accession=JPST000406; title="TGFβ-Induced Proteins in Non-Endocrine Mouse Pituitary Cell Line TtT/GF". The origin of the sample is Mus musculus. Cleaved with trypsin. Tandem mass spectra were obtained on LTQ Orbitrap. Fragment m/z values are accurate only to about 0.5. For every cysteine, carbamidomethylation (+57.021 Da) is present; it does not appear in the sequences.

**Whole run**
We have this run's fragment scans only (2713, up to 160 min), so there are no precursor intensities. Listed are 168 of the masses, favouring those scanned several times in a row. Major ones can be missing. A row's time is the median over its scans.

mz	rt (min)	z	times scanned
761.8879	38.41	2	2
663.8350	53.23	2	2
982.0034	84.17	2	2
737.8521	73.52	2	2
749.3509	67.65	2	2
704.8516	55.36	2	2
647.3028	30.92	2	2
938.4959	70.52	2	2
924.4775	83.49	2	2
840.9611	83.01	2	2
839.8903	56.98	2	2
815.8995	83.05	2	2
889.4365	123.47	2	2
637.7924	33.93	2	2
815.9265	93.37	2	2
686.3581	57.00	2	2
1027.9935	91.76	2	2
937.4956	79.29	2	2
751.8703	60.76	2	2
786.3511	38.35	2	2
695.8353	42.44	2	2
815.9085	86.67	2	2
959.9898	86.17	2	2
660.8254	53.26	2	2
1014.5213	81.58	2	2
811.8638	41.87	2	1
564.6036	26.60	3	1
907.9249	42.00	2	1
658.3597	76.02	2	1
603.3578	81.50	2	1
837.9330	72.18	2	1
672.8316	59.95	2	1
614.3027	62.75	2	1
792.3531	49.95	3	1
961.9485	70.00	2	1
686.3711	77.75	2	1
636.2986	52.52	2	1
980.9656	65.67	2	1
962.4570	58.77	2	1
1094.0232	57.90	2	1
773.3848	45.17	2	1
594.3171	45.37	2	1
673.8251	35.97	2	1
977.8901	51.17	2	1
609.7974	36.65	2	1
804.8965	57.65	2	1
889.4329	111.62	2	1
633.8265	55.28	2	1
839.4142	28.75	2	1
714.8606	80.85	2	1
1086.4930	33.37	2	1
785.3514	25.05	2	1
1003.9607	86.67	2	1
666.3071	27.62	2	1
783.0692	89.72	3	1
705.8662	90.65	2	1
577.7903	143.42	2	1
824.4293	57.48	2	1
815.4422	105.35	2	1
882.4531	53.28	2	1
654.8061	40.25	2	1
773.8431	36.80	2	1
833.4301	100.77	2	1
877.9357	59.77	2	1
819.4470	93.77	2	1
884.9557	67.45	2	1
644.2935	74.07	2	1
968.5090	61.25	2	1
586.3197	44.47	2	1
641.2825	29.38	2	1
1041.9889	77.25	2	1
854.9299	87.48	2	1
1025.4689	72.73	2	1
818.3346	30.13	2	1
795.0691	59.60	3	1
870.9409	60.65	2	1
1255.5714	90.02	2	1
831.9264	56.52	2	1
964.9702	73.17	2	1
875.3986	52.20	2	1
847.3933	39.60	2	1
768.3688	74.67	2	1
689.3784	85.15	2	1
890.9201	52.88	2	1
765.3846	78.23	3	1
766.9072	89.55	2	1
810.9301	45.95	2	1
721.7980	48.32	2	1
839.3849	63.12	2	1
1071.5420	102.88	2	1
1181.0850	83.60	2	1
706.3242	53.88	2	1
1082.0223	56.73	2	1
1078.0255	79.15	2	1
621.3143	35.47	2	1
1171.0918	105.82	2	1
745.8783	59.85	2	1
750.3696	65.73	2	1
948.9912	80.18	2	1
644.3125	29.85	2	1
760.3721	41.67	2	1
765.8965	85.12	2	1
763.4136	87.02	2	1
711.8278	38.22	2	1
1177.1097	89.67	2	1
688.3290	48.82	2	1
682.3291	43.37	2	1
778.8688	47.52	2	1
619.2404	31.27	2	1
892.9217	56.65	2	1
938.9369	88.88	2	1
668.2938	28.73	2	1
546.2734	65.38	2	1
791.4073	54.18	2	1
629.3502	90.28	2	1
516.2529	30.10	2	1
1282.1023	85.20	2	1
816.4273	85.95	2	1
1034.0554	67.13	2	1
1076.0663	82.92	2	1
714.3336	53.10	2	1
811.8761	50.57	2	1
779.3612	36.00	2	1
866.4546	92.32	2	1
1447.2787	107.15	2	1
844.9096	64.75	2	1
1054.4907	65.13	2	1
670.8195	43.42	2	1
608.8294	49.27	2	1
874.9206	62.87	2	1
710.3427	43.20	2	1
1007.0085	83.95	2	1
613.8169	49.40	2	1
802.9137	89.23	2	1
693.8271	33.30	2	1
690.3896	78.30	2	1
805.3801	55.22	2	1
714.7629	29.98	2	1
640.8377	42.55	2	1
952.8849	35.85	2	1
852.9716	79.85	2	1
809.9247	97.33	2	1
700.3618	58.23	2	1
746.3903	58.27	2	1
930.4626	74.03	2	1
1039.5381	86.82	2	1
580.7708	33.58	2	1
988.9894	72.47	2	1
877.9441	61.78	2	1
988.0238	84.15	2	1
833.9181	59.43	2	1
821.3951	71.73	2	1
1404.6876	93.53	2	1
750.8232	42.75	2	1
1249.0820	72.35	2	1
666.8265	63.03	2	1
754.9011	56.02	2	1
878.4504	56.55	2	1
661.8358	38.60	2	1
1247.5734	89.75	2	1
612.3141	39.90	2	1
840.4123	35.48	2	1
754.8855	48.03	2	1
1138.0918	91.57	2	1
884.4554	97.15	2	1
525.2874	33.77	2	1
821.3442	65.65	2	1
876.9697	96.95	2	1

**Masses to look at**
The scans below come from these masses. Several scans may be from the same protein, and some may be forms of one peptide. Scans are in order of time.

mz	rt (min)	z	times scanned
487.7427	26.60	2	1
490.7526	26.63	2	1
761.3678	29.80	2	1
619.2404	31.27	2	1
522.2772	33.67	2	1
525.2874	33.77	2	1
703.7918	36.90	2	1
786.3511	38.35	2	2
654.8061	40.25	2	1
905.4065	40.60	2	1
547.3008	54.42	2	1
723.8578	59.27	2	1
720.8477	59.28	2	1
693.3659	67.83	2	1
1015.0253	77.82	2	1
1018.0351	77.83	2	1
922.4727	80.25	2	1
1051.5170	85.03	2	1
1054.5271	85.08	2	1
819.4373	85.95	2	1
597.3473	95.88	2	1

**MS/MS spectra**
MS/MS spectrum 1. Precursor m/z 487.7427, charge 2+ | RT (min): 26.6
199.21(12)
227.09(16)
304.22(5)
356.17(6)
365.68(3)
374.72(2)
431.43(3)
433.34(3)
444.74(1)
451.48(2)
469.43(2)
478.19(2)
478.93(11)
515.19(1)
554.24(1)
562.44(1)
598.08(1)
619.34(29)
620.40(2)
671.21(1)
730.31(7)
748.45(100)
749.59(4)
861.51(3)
Best candidate: LLEGEEER 99%
Source protein: Prelamin-A/C (Lmna, P48678) (or a close relative)
Matched peaks: a2 at 199.21, b2 at 227.09, y2 at 304.22, b3 at 356.17, y6-H2O++ at 365.68, y7++ at 431.43, y3 at 433.34, precursor-H2O++ at 478.93, y5 at 619.34, y5 isotope at 620.40, y6-H2O at 730.31, y6 at 748.45, y6 isotope at 749.59, y7 at 861.51

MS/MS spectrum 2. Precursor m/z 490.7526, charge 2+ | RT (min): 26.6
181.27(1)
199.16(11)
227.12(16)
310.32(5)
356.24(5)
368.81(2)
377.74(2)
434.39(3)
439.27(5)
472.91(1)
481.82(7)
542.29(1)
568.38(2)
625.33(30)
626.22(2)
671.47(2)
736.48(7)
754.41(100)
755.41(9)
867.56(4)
Relative to scan 1, this peptide measures about 6.02 Da heavier. Shared peaks include scan 1's b2 and b3. Shifted by that mass: that scan's y2 to 310.32, y3 to 439.27, y5 to 625.33, y6 to 754.41, y7 to 867.56.
Best candidate: LLEGEEER[+6.0201] 99%
Source protein: Prelamin-A/C (Lmna, P48678) (or a close relative)
Matched peaks: y1 at 181.27, a2 at 199.16, b2 at 227.12, y2 at 310.32, b3 at 356.24, y6-H2O++ at 368.81, y6++ at 377.74, y7++ at 434.39, y3 at 439.27, precursor-H2O++ at 481.82, b5 at 542.29, y4 at 568.38, y5 at 625.33, y5 isotope at 626.22, b6 at 671.47, y6-H2O at 736.48, y6 at 754.41, y6 isotope at 755.41, y7 at 867.56

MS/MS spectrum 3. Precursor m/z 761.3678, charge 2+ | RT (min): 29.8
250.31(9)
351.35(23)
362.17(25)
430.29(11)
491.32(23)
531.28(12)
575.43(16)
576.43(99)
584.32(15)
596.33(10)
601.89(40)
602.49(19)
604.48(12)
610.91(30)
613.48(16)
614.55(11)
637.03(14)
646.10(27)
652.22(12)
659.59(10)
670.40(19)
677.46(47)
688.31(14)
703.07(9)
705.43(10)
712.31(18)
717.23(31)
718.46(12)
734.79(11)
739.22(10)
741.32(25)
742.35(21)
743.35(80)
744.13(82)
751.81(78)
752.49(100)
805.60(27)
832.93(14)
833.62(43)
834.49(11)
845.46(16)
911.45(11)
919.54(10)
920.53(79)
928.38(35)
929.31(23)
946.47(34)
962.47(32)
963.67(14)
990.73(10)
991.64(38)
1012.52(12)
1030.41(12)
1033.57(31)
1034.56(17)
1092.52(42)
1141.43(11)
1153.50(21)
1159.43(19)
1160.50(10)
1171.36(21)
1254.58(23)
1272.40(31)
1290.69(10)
Best candidate: WDQTADQTPGATPK[+6.0201] 99%
Source protein: Splicing factor 3B subunit 1 (Sf3b1, Q99NB9)
Matched peaks: y2 at 250.31, y3 at 351.35, b3 at 430.29, b4 at 531.28, y6 at 576.43, b5-H2O at 584.32, b5 at 602.49, y12++ at 610.91, y7 at 677.46, b6 at 717.23, precursor-H2O++ at 752.49, y8 at 805.60, b7 at 845.46, y9 at 920.53, b8-H2O at 928.38, b8-H2O isotope at 929.31, b8 at 946.47, y10 at 991.64, y11 at 1092.52, b11-H2O at 1153.50, b12-H2O at 1254.58, b12 at 1272.40

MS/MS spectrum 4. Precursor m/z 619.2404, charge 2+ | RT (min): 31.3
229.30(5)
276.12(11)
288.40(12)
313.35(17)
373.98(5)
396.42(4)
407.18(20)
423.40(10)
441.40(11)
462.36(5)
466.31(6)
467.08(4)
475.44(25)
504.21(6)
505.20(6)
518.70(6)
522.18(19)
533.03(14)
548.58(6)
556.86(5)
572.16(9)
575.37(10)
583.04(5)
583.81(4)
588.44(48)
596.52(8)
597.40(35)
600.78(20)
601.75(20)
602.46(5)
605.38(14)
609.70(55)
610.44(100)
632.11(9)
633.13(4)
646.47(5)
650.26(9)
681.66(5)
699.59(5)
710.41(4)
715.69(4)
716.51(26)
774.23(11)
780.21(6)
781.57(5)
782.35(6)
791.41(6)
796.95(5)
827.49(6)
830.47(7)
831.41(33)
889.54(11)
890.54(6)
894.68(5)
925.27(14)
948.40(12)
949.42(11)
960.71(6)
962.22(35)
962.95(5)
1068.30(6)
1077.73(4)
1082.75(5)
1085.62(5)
Best candidate: CDMDQFQCK[+6.0201] 99%
Source protein: Prolow-density lipoprotein receptor-related protein 1 (Lrp1, Q91ZX7)
Matched peaks: b2 at 276.12, y2 at 313.35, b3 at 407.18, y3-H2O at 423.40, y3 at 441.40, b4-H2O at 504.21, b4 at 522.18, y4 at 588.44, precursor-H2O++ at 610.44, b5-H2O at 632.11, b5 at 650.26, y5 at 716.51, b6-NH3 at 780.21, y6 at 831.41, b7 at 925.27, y7 at 962.22, b8-NH3 at 1068.30

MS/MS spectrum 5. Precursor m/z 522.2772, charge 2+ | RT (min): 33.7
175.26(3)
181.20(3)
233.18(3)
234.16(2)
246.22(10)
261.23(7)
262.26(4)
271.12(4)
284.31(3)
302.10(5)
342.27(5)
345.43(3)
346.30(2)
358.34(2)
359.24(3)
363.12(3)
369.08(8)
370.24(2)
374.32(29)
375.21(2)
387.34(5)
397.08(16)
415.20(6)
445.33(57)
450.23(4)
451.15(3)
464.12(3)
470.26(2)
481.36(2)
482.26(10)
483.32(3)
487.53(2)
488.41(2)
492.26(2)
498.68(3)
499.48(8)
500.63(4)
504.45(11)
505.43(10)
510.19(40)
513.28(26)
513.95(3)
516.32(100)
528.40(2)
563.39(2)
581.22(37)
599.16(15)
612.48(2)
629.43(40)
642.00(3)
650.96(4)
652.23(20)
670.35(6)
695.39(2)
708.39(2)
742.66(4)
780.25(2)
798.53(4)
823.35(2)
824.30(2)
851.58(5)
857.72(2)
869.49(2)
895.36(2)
Best candidate: EGDLLAAQAR 99%
Source protein: Prelamin-A/C (Lmna, P48678)
Matched peaks: y1 at 175.26, y2 at 246.22, b3 at 302.10, y3 at 374.32, y3 isotope at 375.21, b4-H2O at 397.08, b4 at 415.20, y4 at 445.33, precursor-H2O++ at 513.28, y5 at 516.32, b5 at 528.40, y6 at 629.43, b7-H2O at 652.23, b7 at 670.35, b8 at 798.53, b9 at 869.49

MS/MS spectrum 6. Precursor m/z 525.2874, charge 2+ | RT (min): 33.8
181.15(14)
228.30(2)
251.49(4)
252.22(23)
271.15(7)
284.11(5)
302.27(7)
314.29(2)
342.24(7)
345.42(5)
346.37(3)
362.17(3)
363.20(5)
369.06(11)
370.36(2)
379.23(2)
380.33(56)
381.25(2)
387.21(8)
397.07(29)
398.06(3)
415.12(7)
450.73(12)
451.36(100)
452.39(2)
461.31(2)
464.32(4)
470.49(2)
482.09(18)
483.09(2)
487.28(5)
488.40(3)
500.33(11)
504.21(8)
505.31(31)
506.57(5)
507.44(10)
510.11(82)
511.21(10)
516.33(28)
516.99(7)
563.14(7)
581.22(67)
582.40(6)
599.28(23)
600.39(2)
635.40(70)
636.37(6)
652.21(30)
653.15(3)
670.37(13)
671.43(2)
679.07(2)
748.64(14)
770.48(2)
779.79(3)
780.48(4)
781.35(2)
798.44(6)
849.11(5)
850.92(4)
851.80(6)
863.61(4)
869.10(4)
Against scan 5, this peptide measures about 6.02 Da heavier. Recurring here: scan 5's b3, b7 and b8. Moved by the same mass: scan 5's y1 to 181.15, y2 to 252.22, y3 to 380.33, y4 to 451.36, y6 to 635.40.
Best candidate: EGDLLAAQAR[+6.0201] 99%
Source protein: Prelamin-A/C (Lmna, P48678)
Matched peaks: y1 at 181.15, y2 at 252.22, b3-H2O at 284.11, b3 at 302.27, y3-NH3 at 363.20, y3 at 380.33, y3 isotope at 381.25, a4 at 387.21, b4-H2O at 397.07, b4-H2O isotope at 398.06, y4 at 451.36, y4 isotope at 452.39, a5 at 500.33, y5-NH3 at 505.31, precursor-H2O++ at 516.33, b6 at 599.28, b6 isotope at 600.39, y6 at 635.40, y6 isotope at 636.37, b7 at 670.37, b7 isotope at 671.43, y7 at 748.64, a8 at 770.48, b8-H2O at 780.48, b8 at 798.44, y8 at 863.61

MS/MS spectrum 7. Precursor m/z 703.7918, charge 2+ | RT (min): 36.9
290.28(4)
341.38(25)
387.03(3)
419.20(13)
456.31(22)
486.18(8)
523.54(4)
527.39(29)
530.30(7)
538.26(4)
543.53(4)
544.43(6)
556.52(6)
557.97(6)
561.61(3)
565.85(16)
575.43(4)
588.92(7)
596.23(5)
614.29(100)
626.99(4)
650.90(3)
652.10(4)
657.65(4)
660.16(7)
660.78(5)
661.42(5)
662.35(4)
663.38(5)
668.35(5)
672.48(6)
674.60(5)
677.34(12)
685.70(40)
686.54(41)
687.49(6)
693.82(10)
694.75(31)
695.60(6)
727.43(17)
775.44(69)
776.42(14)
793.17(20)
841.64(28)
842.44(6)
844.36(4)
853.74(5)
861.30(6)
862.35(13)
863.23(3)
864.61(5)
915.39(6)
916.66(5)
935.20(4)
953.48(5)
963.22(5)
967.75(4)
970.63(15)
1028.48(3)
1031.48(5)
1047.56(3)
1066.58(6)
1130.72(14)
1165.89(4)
Best candidate: EFCENLSADCR[+6.0201] 99%
Source protein: Serine/threonine-protein phosphatase 2A 65 kDa regulatory subunit A alpha isoform (Ppp2r1a, Q76MZ3)
Matched peaks: y2 at 341.38, b3-H2O at 419.20, y3 at 456.31, y8++ at 486.18, y4 at 527.39, a4 at 538.26, y9++ at 565.85, y5 at 614.29, b5-NH3 at 663.38, precursor-H2O++ at 694.75, y6 at 727.43, b6-H2O at 775.44, y7 at 841.64, b7-H2O at 862.35, b7-H2O isotope at 863.23, y8-NH3 at 953.48, y8 at 970.63, b9 at 1066.58, y9 at 1130.72

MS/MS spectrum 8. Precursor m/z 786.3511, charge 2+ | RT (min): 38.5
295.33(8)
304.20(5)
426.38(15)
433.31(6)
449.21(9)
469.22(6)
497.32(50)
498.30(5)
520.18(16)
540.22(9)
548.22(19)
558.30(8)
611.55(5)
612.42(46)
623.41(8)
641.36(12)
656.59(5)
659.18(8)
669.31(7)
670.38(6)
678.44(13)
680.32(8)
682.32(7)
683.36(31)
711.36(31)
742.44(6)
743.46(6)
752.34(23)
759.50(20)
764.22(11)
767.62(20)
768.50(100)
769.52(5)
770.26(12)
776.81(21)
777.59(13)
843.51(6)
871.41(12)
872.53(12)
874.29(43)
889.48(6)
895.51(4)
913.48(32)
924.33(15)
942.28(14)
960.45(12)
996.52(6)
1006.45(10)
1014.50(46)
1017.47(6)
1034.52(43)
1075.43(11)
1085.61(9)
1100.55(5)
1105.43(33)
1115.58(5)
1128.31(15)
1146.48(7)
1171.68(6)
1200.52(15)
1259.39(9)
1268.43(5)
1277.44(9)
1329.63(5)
Best candidate: ELEDATETADAMNR[+6.0201] 99%
Source protein: Myosin-9 (Myh9, Q8VDD5)
Matched peaks: y2 at 295.33, y3 at 426.38, b4-H2O at 469.22, y4 at 497.32, y4 isotope at 498.30, b5-H2O at 540.22, b5 at 558.30, y5 at 612.42, b6-H2O at 641.36, y6 at 683.36, b8-H2O at 871.41, b8 at 889.48, y8-H2O at 895.51, y8 at 913.48, b9 at 960.45, y9-H2O at 996.52, y9 at 1014.50, b10 at 1075.43, y10 at 1085.61, b11 at 1146.48, y11 at 1200.52, b12 at 1277.44, y12 at 1329.63

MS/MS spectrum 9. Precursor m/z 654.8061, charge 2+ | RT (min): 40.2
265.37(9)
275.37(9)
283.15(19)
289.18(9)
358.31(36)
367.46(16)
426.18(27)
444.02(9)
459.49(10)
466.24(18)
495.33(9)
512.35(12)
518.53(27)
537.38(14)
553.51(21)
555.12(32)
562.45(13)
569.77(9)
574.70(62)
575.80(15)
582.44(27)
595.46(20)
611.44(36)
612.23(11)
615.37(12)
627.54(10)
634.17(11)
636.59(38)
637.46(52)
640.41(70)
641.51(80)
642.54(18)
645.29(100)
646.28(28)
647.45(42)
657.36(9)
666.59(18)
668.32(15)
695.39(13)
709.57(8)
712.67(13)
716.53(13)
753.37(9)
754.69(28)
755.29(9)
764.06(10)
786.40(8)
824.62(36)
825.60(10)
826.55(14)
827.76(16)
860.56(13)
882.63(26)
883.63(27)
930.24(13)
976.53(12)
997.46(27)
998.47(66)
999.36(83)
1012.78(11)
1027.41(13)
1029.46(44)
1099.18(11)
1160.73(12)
Best candidate: YFDEISQDTGK[+6.0201] 99%
Source protein: Eukaryotic peptide chain release factor subunit 1 (Etf1, Q8BWY3)
Matched peaks: a2 at 283.15, b3 or y4 at 426.18, b4-H2O or y5-NH3 at 537.38, b4 at 555.12, y6 at 641.51, y6 isotope at 642.54, b5 at 668.32, b6 at 755.29, y8 or b7 at 883.63, y9 or b8 at 998.47

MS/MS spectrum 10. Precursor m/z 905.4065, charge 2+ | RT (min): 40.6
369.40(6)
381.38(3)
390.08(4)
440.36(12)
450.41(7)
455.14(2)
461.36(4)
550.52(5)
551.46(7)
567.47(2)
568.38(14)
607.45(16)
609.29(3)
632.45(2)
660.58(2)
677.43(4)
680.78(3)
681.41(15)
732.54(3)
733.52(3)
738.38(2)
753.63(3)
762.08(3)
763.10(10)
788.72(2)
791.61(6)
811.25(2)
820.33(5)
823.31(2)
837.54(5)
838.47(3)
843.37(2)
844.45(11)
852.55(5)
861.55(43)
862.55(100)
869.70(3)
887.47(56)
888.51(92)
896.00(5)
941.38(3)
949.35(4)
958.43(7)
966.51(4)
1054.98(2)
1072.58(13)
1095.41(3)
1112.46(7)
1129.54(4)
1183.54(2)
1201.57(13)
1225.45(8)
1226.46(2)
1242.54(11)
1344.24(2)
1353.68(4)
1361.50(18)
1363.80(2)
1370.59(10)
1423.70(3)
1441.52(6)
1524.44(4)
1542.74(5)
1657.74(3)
Best candidate: VADYCENNYIQATDK[+6.0201] 99%
Source protein: Abl interactor 1 (Abi1, Q8CBW3)
Matched peaks: y4 at 440.36, y5 at 568.38, b5 at 609.29, y6 at 681.41, b6 at 738.38, y12++ at 763.10, y7 at 844.45, b8-NH3 at 949.35, y8 at 958.43, b8 at 966.51, y9 at 1072.58, b9-NH3 at 1112.46, b9 at 1129.54, y10-H2O at 1183.54, y10 at 1201.57, b10-NH3 at 1225.45, b10-NH3 isotope at 1226.46, b10 at 1242.54, b11-NH3 at 1353.68, y11 at 1361.50, b11 at 1370.59, b12-H2O at 1423.70, b12 at 1441.52, b13 at 1542.74, b14 at 1657.74

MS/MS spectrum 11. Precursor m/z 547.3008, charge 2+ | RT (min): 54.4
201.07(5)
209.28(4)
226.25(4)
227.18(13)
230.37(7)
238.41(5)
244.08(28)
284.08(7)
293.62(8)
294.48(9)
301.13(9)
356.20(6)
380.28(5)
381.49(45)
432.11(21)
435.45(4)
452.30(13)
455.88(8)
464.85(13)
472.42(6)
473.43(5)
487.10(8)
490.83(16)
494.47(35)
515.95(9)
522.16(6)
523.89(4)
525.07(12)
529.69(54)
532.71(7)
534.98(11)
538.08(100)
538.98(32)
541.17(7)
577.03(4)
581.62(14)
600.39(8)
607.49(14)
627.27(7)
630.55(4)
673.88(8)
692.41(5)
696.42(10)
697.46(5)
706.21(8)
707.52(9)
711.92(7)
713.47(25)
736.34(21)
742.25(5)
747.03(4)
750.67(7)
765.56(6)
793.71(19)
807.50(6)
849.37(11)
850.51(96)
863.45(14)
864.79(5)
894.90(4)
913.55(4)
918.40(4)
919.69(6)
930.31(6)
Best candidate: DQGGELLSLR[+6.0201] 99%
Source protein: Histidine--tRNA ligase, cytoplasmic (Hars1, Q61035) (or a close relative)
Matched peaks: b2-H2O at 226.25, b2-NH3 at 227.18, b2 at 244.08, b3-NH3 at 284.08, y2 at 294.48, b3 at 301.13, y3 at 381.49, b5 at 487.10, y4 at 494.47, precursor-H2O++ at 538.08, b6 at 600.39, y5 at 607.49, b7-NH3 at 696.42, b7-NH3 isotope at 697.46, b7 at 713.47, y6 at 736.34, y7 at 793.71, y8 at 850.51, b9 at 913.55

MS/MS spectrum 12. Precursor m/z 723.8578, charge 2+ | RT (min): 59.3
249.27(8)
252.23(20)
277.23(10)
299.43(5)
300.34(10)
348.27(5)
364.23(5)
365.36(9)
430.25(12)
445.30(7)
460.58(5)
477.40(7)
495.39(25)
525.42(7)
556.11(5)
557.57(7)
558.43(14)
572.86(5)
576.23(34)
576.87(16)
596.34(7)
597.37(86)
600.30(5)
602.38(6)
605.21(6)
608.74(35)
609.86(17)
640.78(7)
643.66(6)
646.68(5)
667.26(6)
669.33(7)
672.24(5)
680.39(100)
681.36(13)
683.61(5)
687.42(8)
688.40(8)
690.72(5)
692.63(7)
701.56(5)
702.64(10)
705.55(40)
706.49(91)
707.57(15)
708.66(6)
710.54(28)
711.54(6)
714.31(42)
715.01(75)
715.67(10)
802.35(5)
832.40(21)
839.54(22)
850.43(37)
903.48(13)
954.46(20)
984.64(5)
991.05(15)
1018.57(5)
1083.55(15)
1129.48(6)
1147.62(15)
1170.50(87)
Best candidate: LYSEDELPAEFK[+6.0201] 99%
Source protein: Cilia- and flagella-associated protein 20 (Cfap20, Q8BTU1)
Matched peaks: a2 at 249.27, b2 at 277.23, y2 at 300.34, b3 at 364.23, y10-H2O++ at 576.87, y5 at 597.37, y6 at 710.54, y6 isotope at 711.54, precursor-H2O++ at 715.01, b7-H2O at 832.40, y7 at 839.54, b7 at 850.43, y8 at 954.46, b9 at 1018.57, y9 at 1083.55, b10-H2O at 1129.48, b10 at 1147.62, y10 at 1170.50

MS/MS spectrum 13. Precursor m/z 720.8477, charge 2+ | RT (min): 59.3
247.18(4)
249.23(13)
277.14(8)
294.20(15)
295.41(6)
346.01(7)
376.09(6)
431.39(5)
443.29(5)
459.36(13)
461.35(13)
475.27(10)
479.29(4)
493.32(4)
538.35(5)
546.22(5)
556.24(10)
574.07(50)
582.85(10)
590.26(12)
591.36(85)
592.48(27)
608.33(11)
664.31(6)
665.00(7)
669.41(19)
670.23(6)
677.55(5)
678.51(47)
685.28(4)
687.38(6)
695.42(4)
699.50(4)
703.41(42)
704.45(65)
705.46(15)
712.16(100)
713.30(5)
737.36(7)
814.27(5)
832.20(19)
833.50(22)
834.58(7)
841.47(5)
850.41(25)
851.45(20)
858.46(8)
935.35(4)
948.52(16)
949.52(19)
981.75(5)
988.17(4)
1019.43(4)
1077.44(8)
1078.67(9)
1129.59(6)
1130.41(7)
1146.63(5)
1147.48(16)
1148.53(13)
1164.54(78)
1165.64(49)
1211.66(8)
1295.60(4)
Against scan 12, this peptide measures about 6.02 Da lighter. Recurring here: that scan's b2, b7 and b10. Moved by the same mass: scan 12's y2 to 294.20, y5 to 591.36, y6 to 704.45, y7 to 833.50, y8 to 948.52.
Best candidate: LYSEDELPAEFK 99%
Source protein: Cilia- and flagella-associated protein 20 (Cfap20, Q8BTU1)
Matched peaks: a2 at 249.23, b2 at 277.14, y2 at 294.20, b4-H2O at 475.27, b4 at 493.32, y10++ at 582.85, b5-H2O at 590.26, y5 at 591.36, y5 isotope at 592.48, b5 at 608.33, y11++ at 664.31, y6-NH3 at 687.38, y6 at 704.45, y6 isotope at 705.46, precursor-H2O++ at 712.16, b6 at 737.36, y7 at 833.50, y7 isotope at 834.58, b7 at 850.41, y8 at 948.52, y9 at 1077.44, b10-H2O at 1129.59, y10-H2O at 1146.63, b10 at 1147.48, b10 isotope at 1148.53, y10 at 1164.54, y10 isotope at 1165.64

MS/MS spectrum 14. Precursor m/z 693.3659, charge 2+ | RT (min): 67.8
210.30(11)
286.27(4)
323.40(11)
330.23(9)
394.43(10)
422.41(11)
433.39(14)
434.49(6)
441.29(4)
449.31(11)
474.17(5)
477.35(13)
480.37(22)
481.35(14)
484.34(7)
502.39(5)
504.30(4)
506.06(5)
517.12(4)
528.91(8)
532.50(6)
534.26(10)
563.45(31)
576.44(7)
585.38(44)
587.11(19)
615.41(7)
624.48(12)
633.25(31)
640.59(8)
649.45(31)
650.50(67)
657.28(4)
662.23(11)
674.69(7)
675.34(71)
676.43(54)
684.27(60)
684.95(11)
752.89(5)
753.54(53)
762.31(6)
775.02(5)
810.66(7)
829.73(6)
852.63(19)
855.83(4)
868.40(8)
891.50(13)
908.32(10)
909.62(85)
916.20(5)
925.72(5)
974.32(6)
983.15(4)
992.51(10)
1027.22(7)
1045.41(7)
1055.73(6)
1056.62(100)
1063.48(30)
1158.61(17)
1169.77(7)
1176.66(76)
Best candidate: TDIFGVEETAIGK[+6.0201] 99%
Source protein: Splicing factor 3A subunit 1 (Sf3a1, Q8K4Z5)
Matched peaks: y2 at 210.30, y3 at 323.40, b3 at 330.23, y4 at 394.43, a4 at 449.31, b4 at 477.35, y10++ at 528.91, b5 at 534.26, y11-H2O++ at 576.44, y11++ at 585.38, b6-H2O at 615.41, y6 at 624.48, precursor-H2O++ at 684.27, y7 at 753.54, y8 at 852.63, b8 at 891.50, y9 at 909.62, b9 at 992.51, y10 at 1056.62, b10 at 1063.48, b11-H2O at 1158.61, y11 at 1169.77, b11 at 1176.66

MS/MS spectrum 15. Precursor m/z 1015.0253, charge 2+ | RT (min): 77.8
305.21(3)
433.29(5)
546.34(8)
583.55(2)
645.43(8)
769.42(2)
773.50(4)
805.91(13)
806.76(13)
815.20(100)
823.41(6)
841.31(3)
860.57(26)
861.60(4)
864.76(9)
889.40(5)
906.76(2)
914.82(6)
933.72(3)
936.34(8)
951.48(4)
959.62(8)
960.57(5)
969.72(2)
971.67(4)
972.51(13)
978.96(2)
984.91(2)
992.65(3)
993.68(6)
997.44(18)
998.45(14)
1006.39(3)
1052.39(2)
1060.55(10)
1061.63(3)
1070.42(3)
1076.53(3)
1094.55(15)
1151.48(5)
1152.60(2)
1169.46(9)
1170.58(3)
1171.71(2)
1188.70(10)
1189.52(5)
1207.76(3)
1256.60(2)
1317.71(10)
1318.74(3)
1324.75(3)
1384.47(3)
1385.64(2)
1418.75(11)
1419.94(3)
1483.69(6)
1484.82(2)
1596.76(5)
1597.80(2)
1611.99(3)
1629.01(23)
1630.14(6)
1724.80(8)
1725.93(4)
Best candidate: GEDVPLTEQTVSQVLQSAK 99%
Source protein: Coatomer subunit zeta-1 (Copz1, P61924)
Matched peaks: y3 at 305.21, y4 at 433.29, y5 at 546.34, y6 at 645.43, y7 at 773.50, y15-H2O++ at 805.91, y15++ at 815.20, b8-H2O at 823.41, b8 at 841.31, y8 at 860.57, y8 isotope at 861.60, y16++ at 864.76, b9-H2O at 951.48, y9 at 959.62, y9 isotope at 960.57, b10-H2O at 1052.39, y10 at 1060.55, y10 isotope at 1061.63, b10 at 1070.42, b11-H2O at 1151.48, b11 at 1169.46, y11 at 1188.70, y11 isotope at 1189.52, b12 at 1256.60, y12 at 1317.71, y12 isotope at 1318.74, b13 at 1384.47, b13 isotope at 1385.64, y13 at 1418.75, y13 isotope at 1419.94, b14 at 1483.69, b14 isotope at 1484.82, b15 at 1596.76, b15 isotope at 1597.80, y15-NH3 at 1611.99, y15 at 1629.01, y15 isotope at 1630.14, b16 at 1724.80, b16 isotope at 1725.93

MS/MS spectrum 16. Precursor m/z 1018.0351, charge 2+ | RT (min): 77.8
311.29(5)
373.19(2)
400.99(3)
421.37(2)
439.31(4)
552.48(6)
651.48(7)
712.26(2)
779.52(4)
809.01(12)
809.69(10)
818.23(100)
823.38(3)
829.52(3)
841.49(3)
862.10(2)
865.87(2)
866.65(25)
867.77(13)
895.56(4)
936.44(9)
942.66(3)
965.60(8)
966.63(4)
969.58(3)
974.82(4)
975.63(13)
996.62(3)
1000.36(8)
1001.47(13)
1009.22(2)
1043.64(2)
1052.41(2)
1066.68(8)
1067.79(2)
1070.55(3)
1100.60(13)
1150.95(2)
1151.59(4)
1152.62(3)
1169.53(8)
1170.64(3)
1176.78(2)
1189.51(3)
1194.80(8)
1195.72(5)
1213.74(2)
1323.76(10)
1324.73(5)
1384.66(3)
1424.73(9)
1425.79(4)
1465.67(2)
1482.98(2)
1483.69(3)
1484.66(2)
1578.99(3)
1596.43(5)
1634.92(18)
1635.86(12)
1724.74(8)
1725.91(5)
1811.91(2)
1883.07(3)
Against scan 15, the neutral mass is about 6.02 Da heavier. The peaks in common include scan 15's b8, b10, b11, b13, b14 and b16. Moved by the same mass: scan 15's y3 to 311.29, y4 to 439.31, y5 to 552.48, y6 to 651.48, y7 to 779.52.
Best candidate: GEDVPLTEQTVSQVLQSAK[+6.0201] 99%
Source protein: Coatomer subunit zeta-1 (Copz1, P61924)
Matched peaks: y3 at 311.29, a4 at 373.19, y4-H2O at 421.37, y4 at 439.31, y5 at 552.48, y6 at 651.48, b7 at 712.26, y7 at 779.52, y15-H2O++ at 809.01, y15++ at 818.23, b8-H2O at 823.38, b8 at 841.49, y8 at 866.65, y9 at 965.60, y9 isotope at 966.63, b9 at 969.58, b10-H2O at 1052.41, y10 at 1066.68, y10 isotope at 1067.79, b10 at 1070.55, b11-H2O at 1151.59, b11 at 1169.53, b11 isotope at 1170.64, y11-H2O at 1176.78, y11 at 1194.80, y11 isotope at 1195.72, y12 at 1323.76, y12 isotope at 1324.73, b13 at 1384.66, y13 at 1424.73, y13 isotope at 1425.79, b14-H2O at 1465.67, b14 at 1483.69, b14 isotope at 1484.66, b15-H2O at 1578.99, y15 at 1634.92, y15 isotope at 1635.86, b16 at 1724.74, b16 isotope at 1725.91, b17 at 1811.91, b18 at 1883.07

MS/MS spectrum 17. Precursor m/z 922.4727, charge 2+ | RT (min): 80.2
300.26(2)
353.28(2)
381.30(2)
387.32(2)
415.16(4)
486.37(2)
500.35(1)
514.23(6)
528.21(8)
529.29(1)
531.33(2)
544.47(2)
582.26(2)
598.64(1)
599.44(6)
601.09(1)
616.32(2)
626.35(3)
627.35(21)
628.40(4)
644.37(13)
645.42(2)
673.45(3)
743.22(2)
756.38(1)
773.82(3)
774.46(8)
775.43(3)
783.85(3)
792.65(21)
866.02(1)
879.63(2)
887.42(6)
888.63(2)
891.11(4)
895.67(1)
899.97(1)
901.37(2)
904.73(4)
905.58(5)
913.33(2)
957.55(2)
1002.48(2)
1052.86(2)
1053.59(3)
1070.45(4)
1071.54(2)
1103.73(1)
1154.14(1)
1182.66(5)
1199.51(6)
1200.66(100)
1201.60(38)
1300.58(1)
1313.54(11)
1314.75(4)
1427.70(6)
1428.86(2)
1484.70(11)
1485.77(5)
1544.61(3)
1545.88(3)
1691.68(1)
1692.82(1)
Best candidate: LFVGNLPTDITEEDFK[+6.0201] 99%
Source protein: Paraspeckle component 1 (Pspc1, Q8R326)
Matched peaks: y3 at 415.16, b5-NH3 at 514.23, y4 at 544.47, b6-H2O at 626.35, b6-NH3 at 627.35, b6-NH3 isotope at 628.40, b6 at 644.37, b6 isotope at 645.42, y5 at 673.45, y6 at 774.46, y6 isotope at 775.43, y14++ at 792.65, y7 at 887.42, b9 at 957.55, y8 at 1002.48, b10-NH3 at 1053.59, b10 at 1070.45, b10 isotope at 1071.54, y10-H2O at 1182.66, y10 at 1200.66, y10 isotope at 1201.60, y11 at 1313.54, y12 at 1427.70, y12 isotope at 1428.86, y13 at 1484.70, y13 isotope at 1485.77, b14 at 1544.61

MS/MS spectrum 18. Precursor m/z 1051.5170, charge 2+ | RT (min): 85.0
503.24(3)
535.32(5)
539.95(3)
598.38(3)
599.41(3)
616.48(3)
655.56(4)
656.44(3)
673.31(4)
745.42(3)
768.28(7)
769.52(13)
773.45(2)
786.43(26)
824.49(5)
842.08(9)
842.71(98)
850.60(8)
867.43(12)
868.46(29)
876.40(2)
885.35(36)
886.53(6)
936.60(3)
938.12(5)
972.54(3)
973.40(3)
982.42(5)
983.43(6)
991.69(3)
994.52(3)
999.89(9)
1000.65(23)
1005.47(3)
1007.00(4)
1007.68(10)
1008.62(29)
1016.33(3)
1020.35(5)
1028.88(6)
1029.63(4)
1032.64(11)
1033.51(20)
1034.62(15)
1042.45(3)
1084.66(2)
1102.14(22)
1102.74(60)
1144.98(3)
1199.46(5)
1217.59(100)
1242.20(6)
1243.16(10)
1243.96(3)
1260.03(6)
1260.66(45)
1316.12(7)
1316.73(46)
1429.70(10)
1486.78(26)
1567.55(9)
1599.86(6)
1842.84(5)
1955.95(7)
Best candidate: NLCDLGIVDPYPPLCDIK 99%
Source protein: Methionine aminopeptidase 2 (Metap2, O08663)
Matched peaks: b4 at 503.24, y4 at 535.32, b5-H2O at 598.38, b5 at 616.48, b6 at 673.31, y6 at 745.42, b7-H2O at 768.28, b7-NH3 at 769.52, b7 at 786.43, y7-H2O at 824.49, y7 at 842.71, b8-H2O at 867.43, b8-NH3 at 868.46, b8 at 885.35, b8 isotope at 886.53, y16++ at 938.12, a9 at 972.54, b9-H2O at 982.42, b9-NH3 at 983.43, y17++ at 994.52, b9 at 1000.65, y8 at 1005.47, precursor-H2O++ at 1042.45, y9-H2O at 1084.66, y9 at 1102.74, y10-H2O at 1199.46, y10 at 1217.59, b11 at 1260.66, y11 at 1316.73, y12 at 1429.70, y13 at 1486.78, b14 at 1567.55, y14 at 1599.86, b16 at 1842.84, b17 at 1955.95

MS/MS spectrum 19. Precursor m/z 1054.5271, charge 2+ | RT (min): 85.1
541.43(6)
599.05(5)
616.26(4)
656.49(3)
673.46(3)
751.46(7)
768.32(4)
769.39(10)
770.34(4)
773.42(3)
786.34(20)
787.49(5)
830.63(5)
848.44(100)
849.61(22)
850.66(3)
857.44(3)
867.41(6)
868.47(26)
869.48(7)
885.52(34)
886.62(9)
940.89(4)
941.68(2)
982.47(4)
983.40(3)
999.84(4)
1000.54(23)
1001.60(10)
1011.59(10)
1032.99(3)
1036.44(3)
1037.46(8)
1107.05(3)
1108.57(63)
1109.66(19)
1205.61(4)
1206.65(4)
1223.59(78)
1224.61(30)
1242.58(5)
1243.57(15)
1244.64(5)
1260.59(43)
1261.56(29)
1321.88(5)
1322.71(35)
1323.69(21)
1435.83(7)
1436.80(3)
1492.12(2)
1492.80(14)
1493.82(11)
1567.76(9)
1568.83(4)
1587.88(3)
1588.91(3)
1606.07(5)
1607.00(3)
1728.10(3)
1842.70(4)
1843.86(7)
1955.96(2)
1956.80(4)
Relative to scan 18, the neutral mass is about 6.02 Da heavier. Recurring here: scan 18's b5, b6, b7, b8, b9, b11, b14 and b17. Shifted by that mass: scan 18's y4 to 541.43, y6 to 751.46, y7 to 848.44, y8 to 1011.59, y9 to 1108.57.
Best candidate: NLCDLGIVDPYPPLCDIK[+6.0201] 99%
Source protein: Methionine aminopeptidase 2 (Metap2, O08663)
Matched peaks: y4 at 541.43, b5 at 616.26, b6 at 673.46, y6 at 751.46, b7-H2O at 768.32, b7-NH3 at 769.39, b7-NH3 isotope at 770.34, b7 at 786.34, b7 isotope at 787.49, y7 at 848.44, y7 isotope at 849.61, a8 at 857.44, b8-H2O at 867.41, b8-NH3 at 868.47, b8-NH3 isotope at 869.48, b8 at 885.52, b8 isotope at 886.62, y16++ at 940.89, b9-H2O at 982.47, b9 at 1000.54, b9 isotope at 1001.60, y8 at 1011.59, y9 at 1108.57, y9 isotope at 1109.66, y10-H2O at 1205.61, y10 at 1223.59, y10 isotope at 1224.61, b11-H2O at 1242.58, b11-NH3 at 1243.57, b11-NH3 isotope at 1244.64, b11 at 1260.59, b11 isotope at 1261.56, y11 at 1322.71, y11 isotope at 1323.69, y12 at 1435.83, y13 at 1492.80, y13 isotope at 1493.82, b14 at 1567.76, b14 isotope at 1568.83, y14-H2O at 1587.88, y14-NH3 at 1588.91, b17 at 1955.96

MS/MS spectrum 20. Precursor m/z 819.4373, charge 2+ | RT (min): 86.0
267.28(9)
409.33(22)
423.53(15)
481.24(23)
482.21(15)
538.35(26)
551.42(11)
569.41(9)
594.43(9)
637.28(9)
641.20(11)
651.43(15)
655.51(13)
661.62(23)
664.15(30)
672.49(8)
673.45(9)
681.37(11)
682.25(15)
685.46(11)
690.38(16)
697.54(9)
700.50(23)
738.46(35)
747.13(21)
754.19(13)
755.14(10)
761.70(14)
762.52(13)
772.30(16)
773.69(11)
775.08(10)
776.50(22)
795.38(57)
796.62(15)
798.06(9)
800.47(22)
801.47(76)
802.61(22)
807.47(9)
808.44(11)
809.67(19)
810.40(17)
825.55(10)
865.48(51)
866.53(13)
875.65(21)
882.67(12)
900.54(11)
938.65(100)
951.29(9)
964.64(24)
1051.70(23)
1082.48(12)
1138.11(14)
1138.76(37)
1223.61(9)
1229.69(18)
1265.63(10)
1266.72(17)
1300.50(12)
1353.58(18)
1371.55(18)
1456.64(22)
Best candidate: EELQSLISSLEAANK[+6.0201] 99%
Source protein: COMM domain-containing protein 8 (Commd8, Q9CZG3)
Matched peaks: y2 at 267.28, y4 at 409.33, y5 at 538.35, b5-H2O at 569.41, y6 at 651.43, a6 at 672.49, b6 at 700.50, y7 at 738.46, y8-H2O at 807.47, y8-NH3 at 808.44, precursor-H2O++ at 810.40, y8 at 825.55, b8 at 900.54, y9 at 938.65, y10 at 1051.70, y11 at 1138.76, b11 at 1229.69, y12 at 1266.72

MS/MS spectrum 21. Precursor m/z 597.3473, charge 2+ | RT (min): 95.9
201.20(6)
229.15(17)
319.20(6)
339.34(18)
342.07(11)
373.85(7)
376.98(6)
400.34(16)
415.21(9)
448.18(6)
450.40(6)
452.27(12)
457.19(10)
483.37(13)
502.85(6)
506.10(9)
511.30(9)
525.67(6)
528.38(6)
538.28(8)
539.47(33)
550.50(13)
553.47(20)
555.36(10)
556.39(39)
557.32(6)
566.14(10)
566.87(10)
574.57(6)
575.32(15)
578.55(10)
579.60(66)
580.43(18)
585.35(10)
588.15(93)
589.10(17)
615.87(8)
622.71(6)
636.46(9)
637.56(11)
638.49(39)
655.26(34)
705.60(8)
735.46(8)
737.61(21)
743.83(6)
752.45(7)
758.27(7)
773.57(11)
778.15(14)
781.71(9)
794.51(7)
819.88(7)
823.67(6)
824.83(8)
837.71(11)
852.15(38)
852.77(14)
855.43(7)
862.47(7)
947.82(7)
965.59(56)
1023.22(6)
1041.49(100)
Best candidate: DLIDVVSLWK[+6.0201] 99%
Source protein: F-box only protein 6 (Fbxo6, Q9QZN4)
Matched peaks: a2 at 201.20, b2 at 229.15, y2 at 339.34, b3 at 342.07, y3 at 452.27, b4 at 457.19, y8++ at 483.37, a5 at 528.38, b5-H2O at 538.28, y4 at 539.47, b5 at 556.39, b5 isotope at 557.32, precursor-H2O++ at 588.15, y5 at 638.49, b6 at 655.26, y6 at 737.61, b8 at 855.43, y8 at 965.59, b9 at 1041.49

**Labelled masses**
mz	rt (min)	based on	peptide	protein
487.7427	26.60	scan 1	LLEGEEER	Lmna (or a close relative)
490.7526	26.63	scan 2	LLEGEEER[+6.0201]	Lmna (or a close relative)
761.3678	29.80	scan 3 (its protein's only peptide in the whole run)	WDQTADQTPGATPK[+6.0201]	Sf3b1 (rests on one peptide)
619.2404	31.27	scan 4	CDMDQFQCK[+6.0201]	Lrp1
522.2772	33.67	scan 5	EGDLLAAQAR	Lmna
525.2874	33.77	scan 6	EGDLLAAQAR[+6.0201]	Lmna
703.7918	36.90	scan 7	EFCENLSADCR[+6.0201]	Ppp2r1a
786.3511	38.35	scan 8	ELEDATETADAMNR[+6.0201]	Myh9
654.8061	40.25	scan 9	YFDEISQDTGK[+6.0201]	Etf1
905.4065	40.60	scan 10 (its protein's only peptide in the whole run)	VADYCENNYIQATDK[+6.0201]	Abi1 (rests on one peptide)
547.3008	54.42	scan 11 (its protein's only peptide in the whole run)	DQGGELLSLR[+6.0201]	Hars1 (or a close relative) (rests on one peptide)
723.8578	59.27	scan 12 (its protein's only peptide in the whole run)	LYSEDELPAEFK[+6.0201]	Cfap20 (rests on one peptide)
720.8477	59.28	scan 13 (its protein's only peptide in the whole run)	LYSEDELPAEFK	Cfap20 (rests on one peptide)
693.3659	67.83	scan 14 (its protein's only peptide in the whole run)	TDIFGVEETAIGK[+6.0201]	Sf3a1 (rests on one peptide)
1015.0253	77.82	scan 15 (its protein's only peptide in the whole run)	GEDVPLTEQTVSQVLQSAK	Copz1 (rests on one peptide)
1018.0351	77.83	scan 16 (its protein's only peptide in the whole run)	GEDVPLTEQTVSQVLQSAK[+6.0201]	Copz1 (rests on one peptide)
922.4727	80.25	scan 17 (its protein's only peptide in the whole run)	LFVGNLPTDITEEDFK[+6.0201]	Pspc1 (rests on one peptide)
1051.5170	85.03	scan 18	NLCDLGIVDPYPPLCDIK	Metap2
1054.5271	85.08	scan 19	NLCDLGIVDPYPPLCDIK[+6.0201]	Metap2
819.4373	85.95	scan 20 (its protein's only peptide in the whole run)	EELQSLISSLEAANK[+6.0201]	Commd8 (rests on one peptide)
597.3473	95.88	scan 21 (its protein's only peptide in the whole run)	DLIDVVSLWK[+6.0201]	Fbxo6 (rests on one peptide)

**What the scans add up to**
- Scans 1, 2, 5 and 6: 2 peptides of Prelamin-A/C (Lmna, P48678). These scans cover residues 124-133 and 379-386 of its 665 residues. 1 of the peptides could also come from a close relative.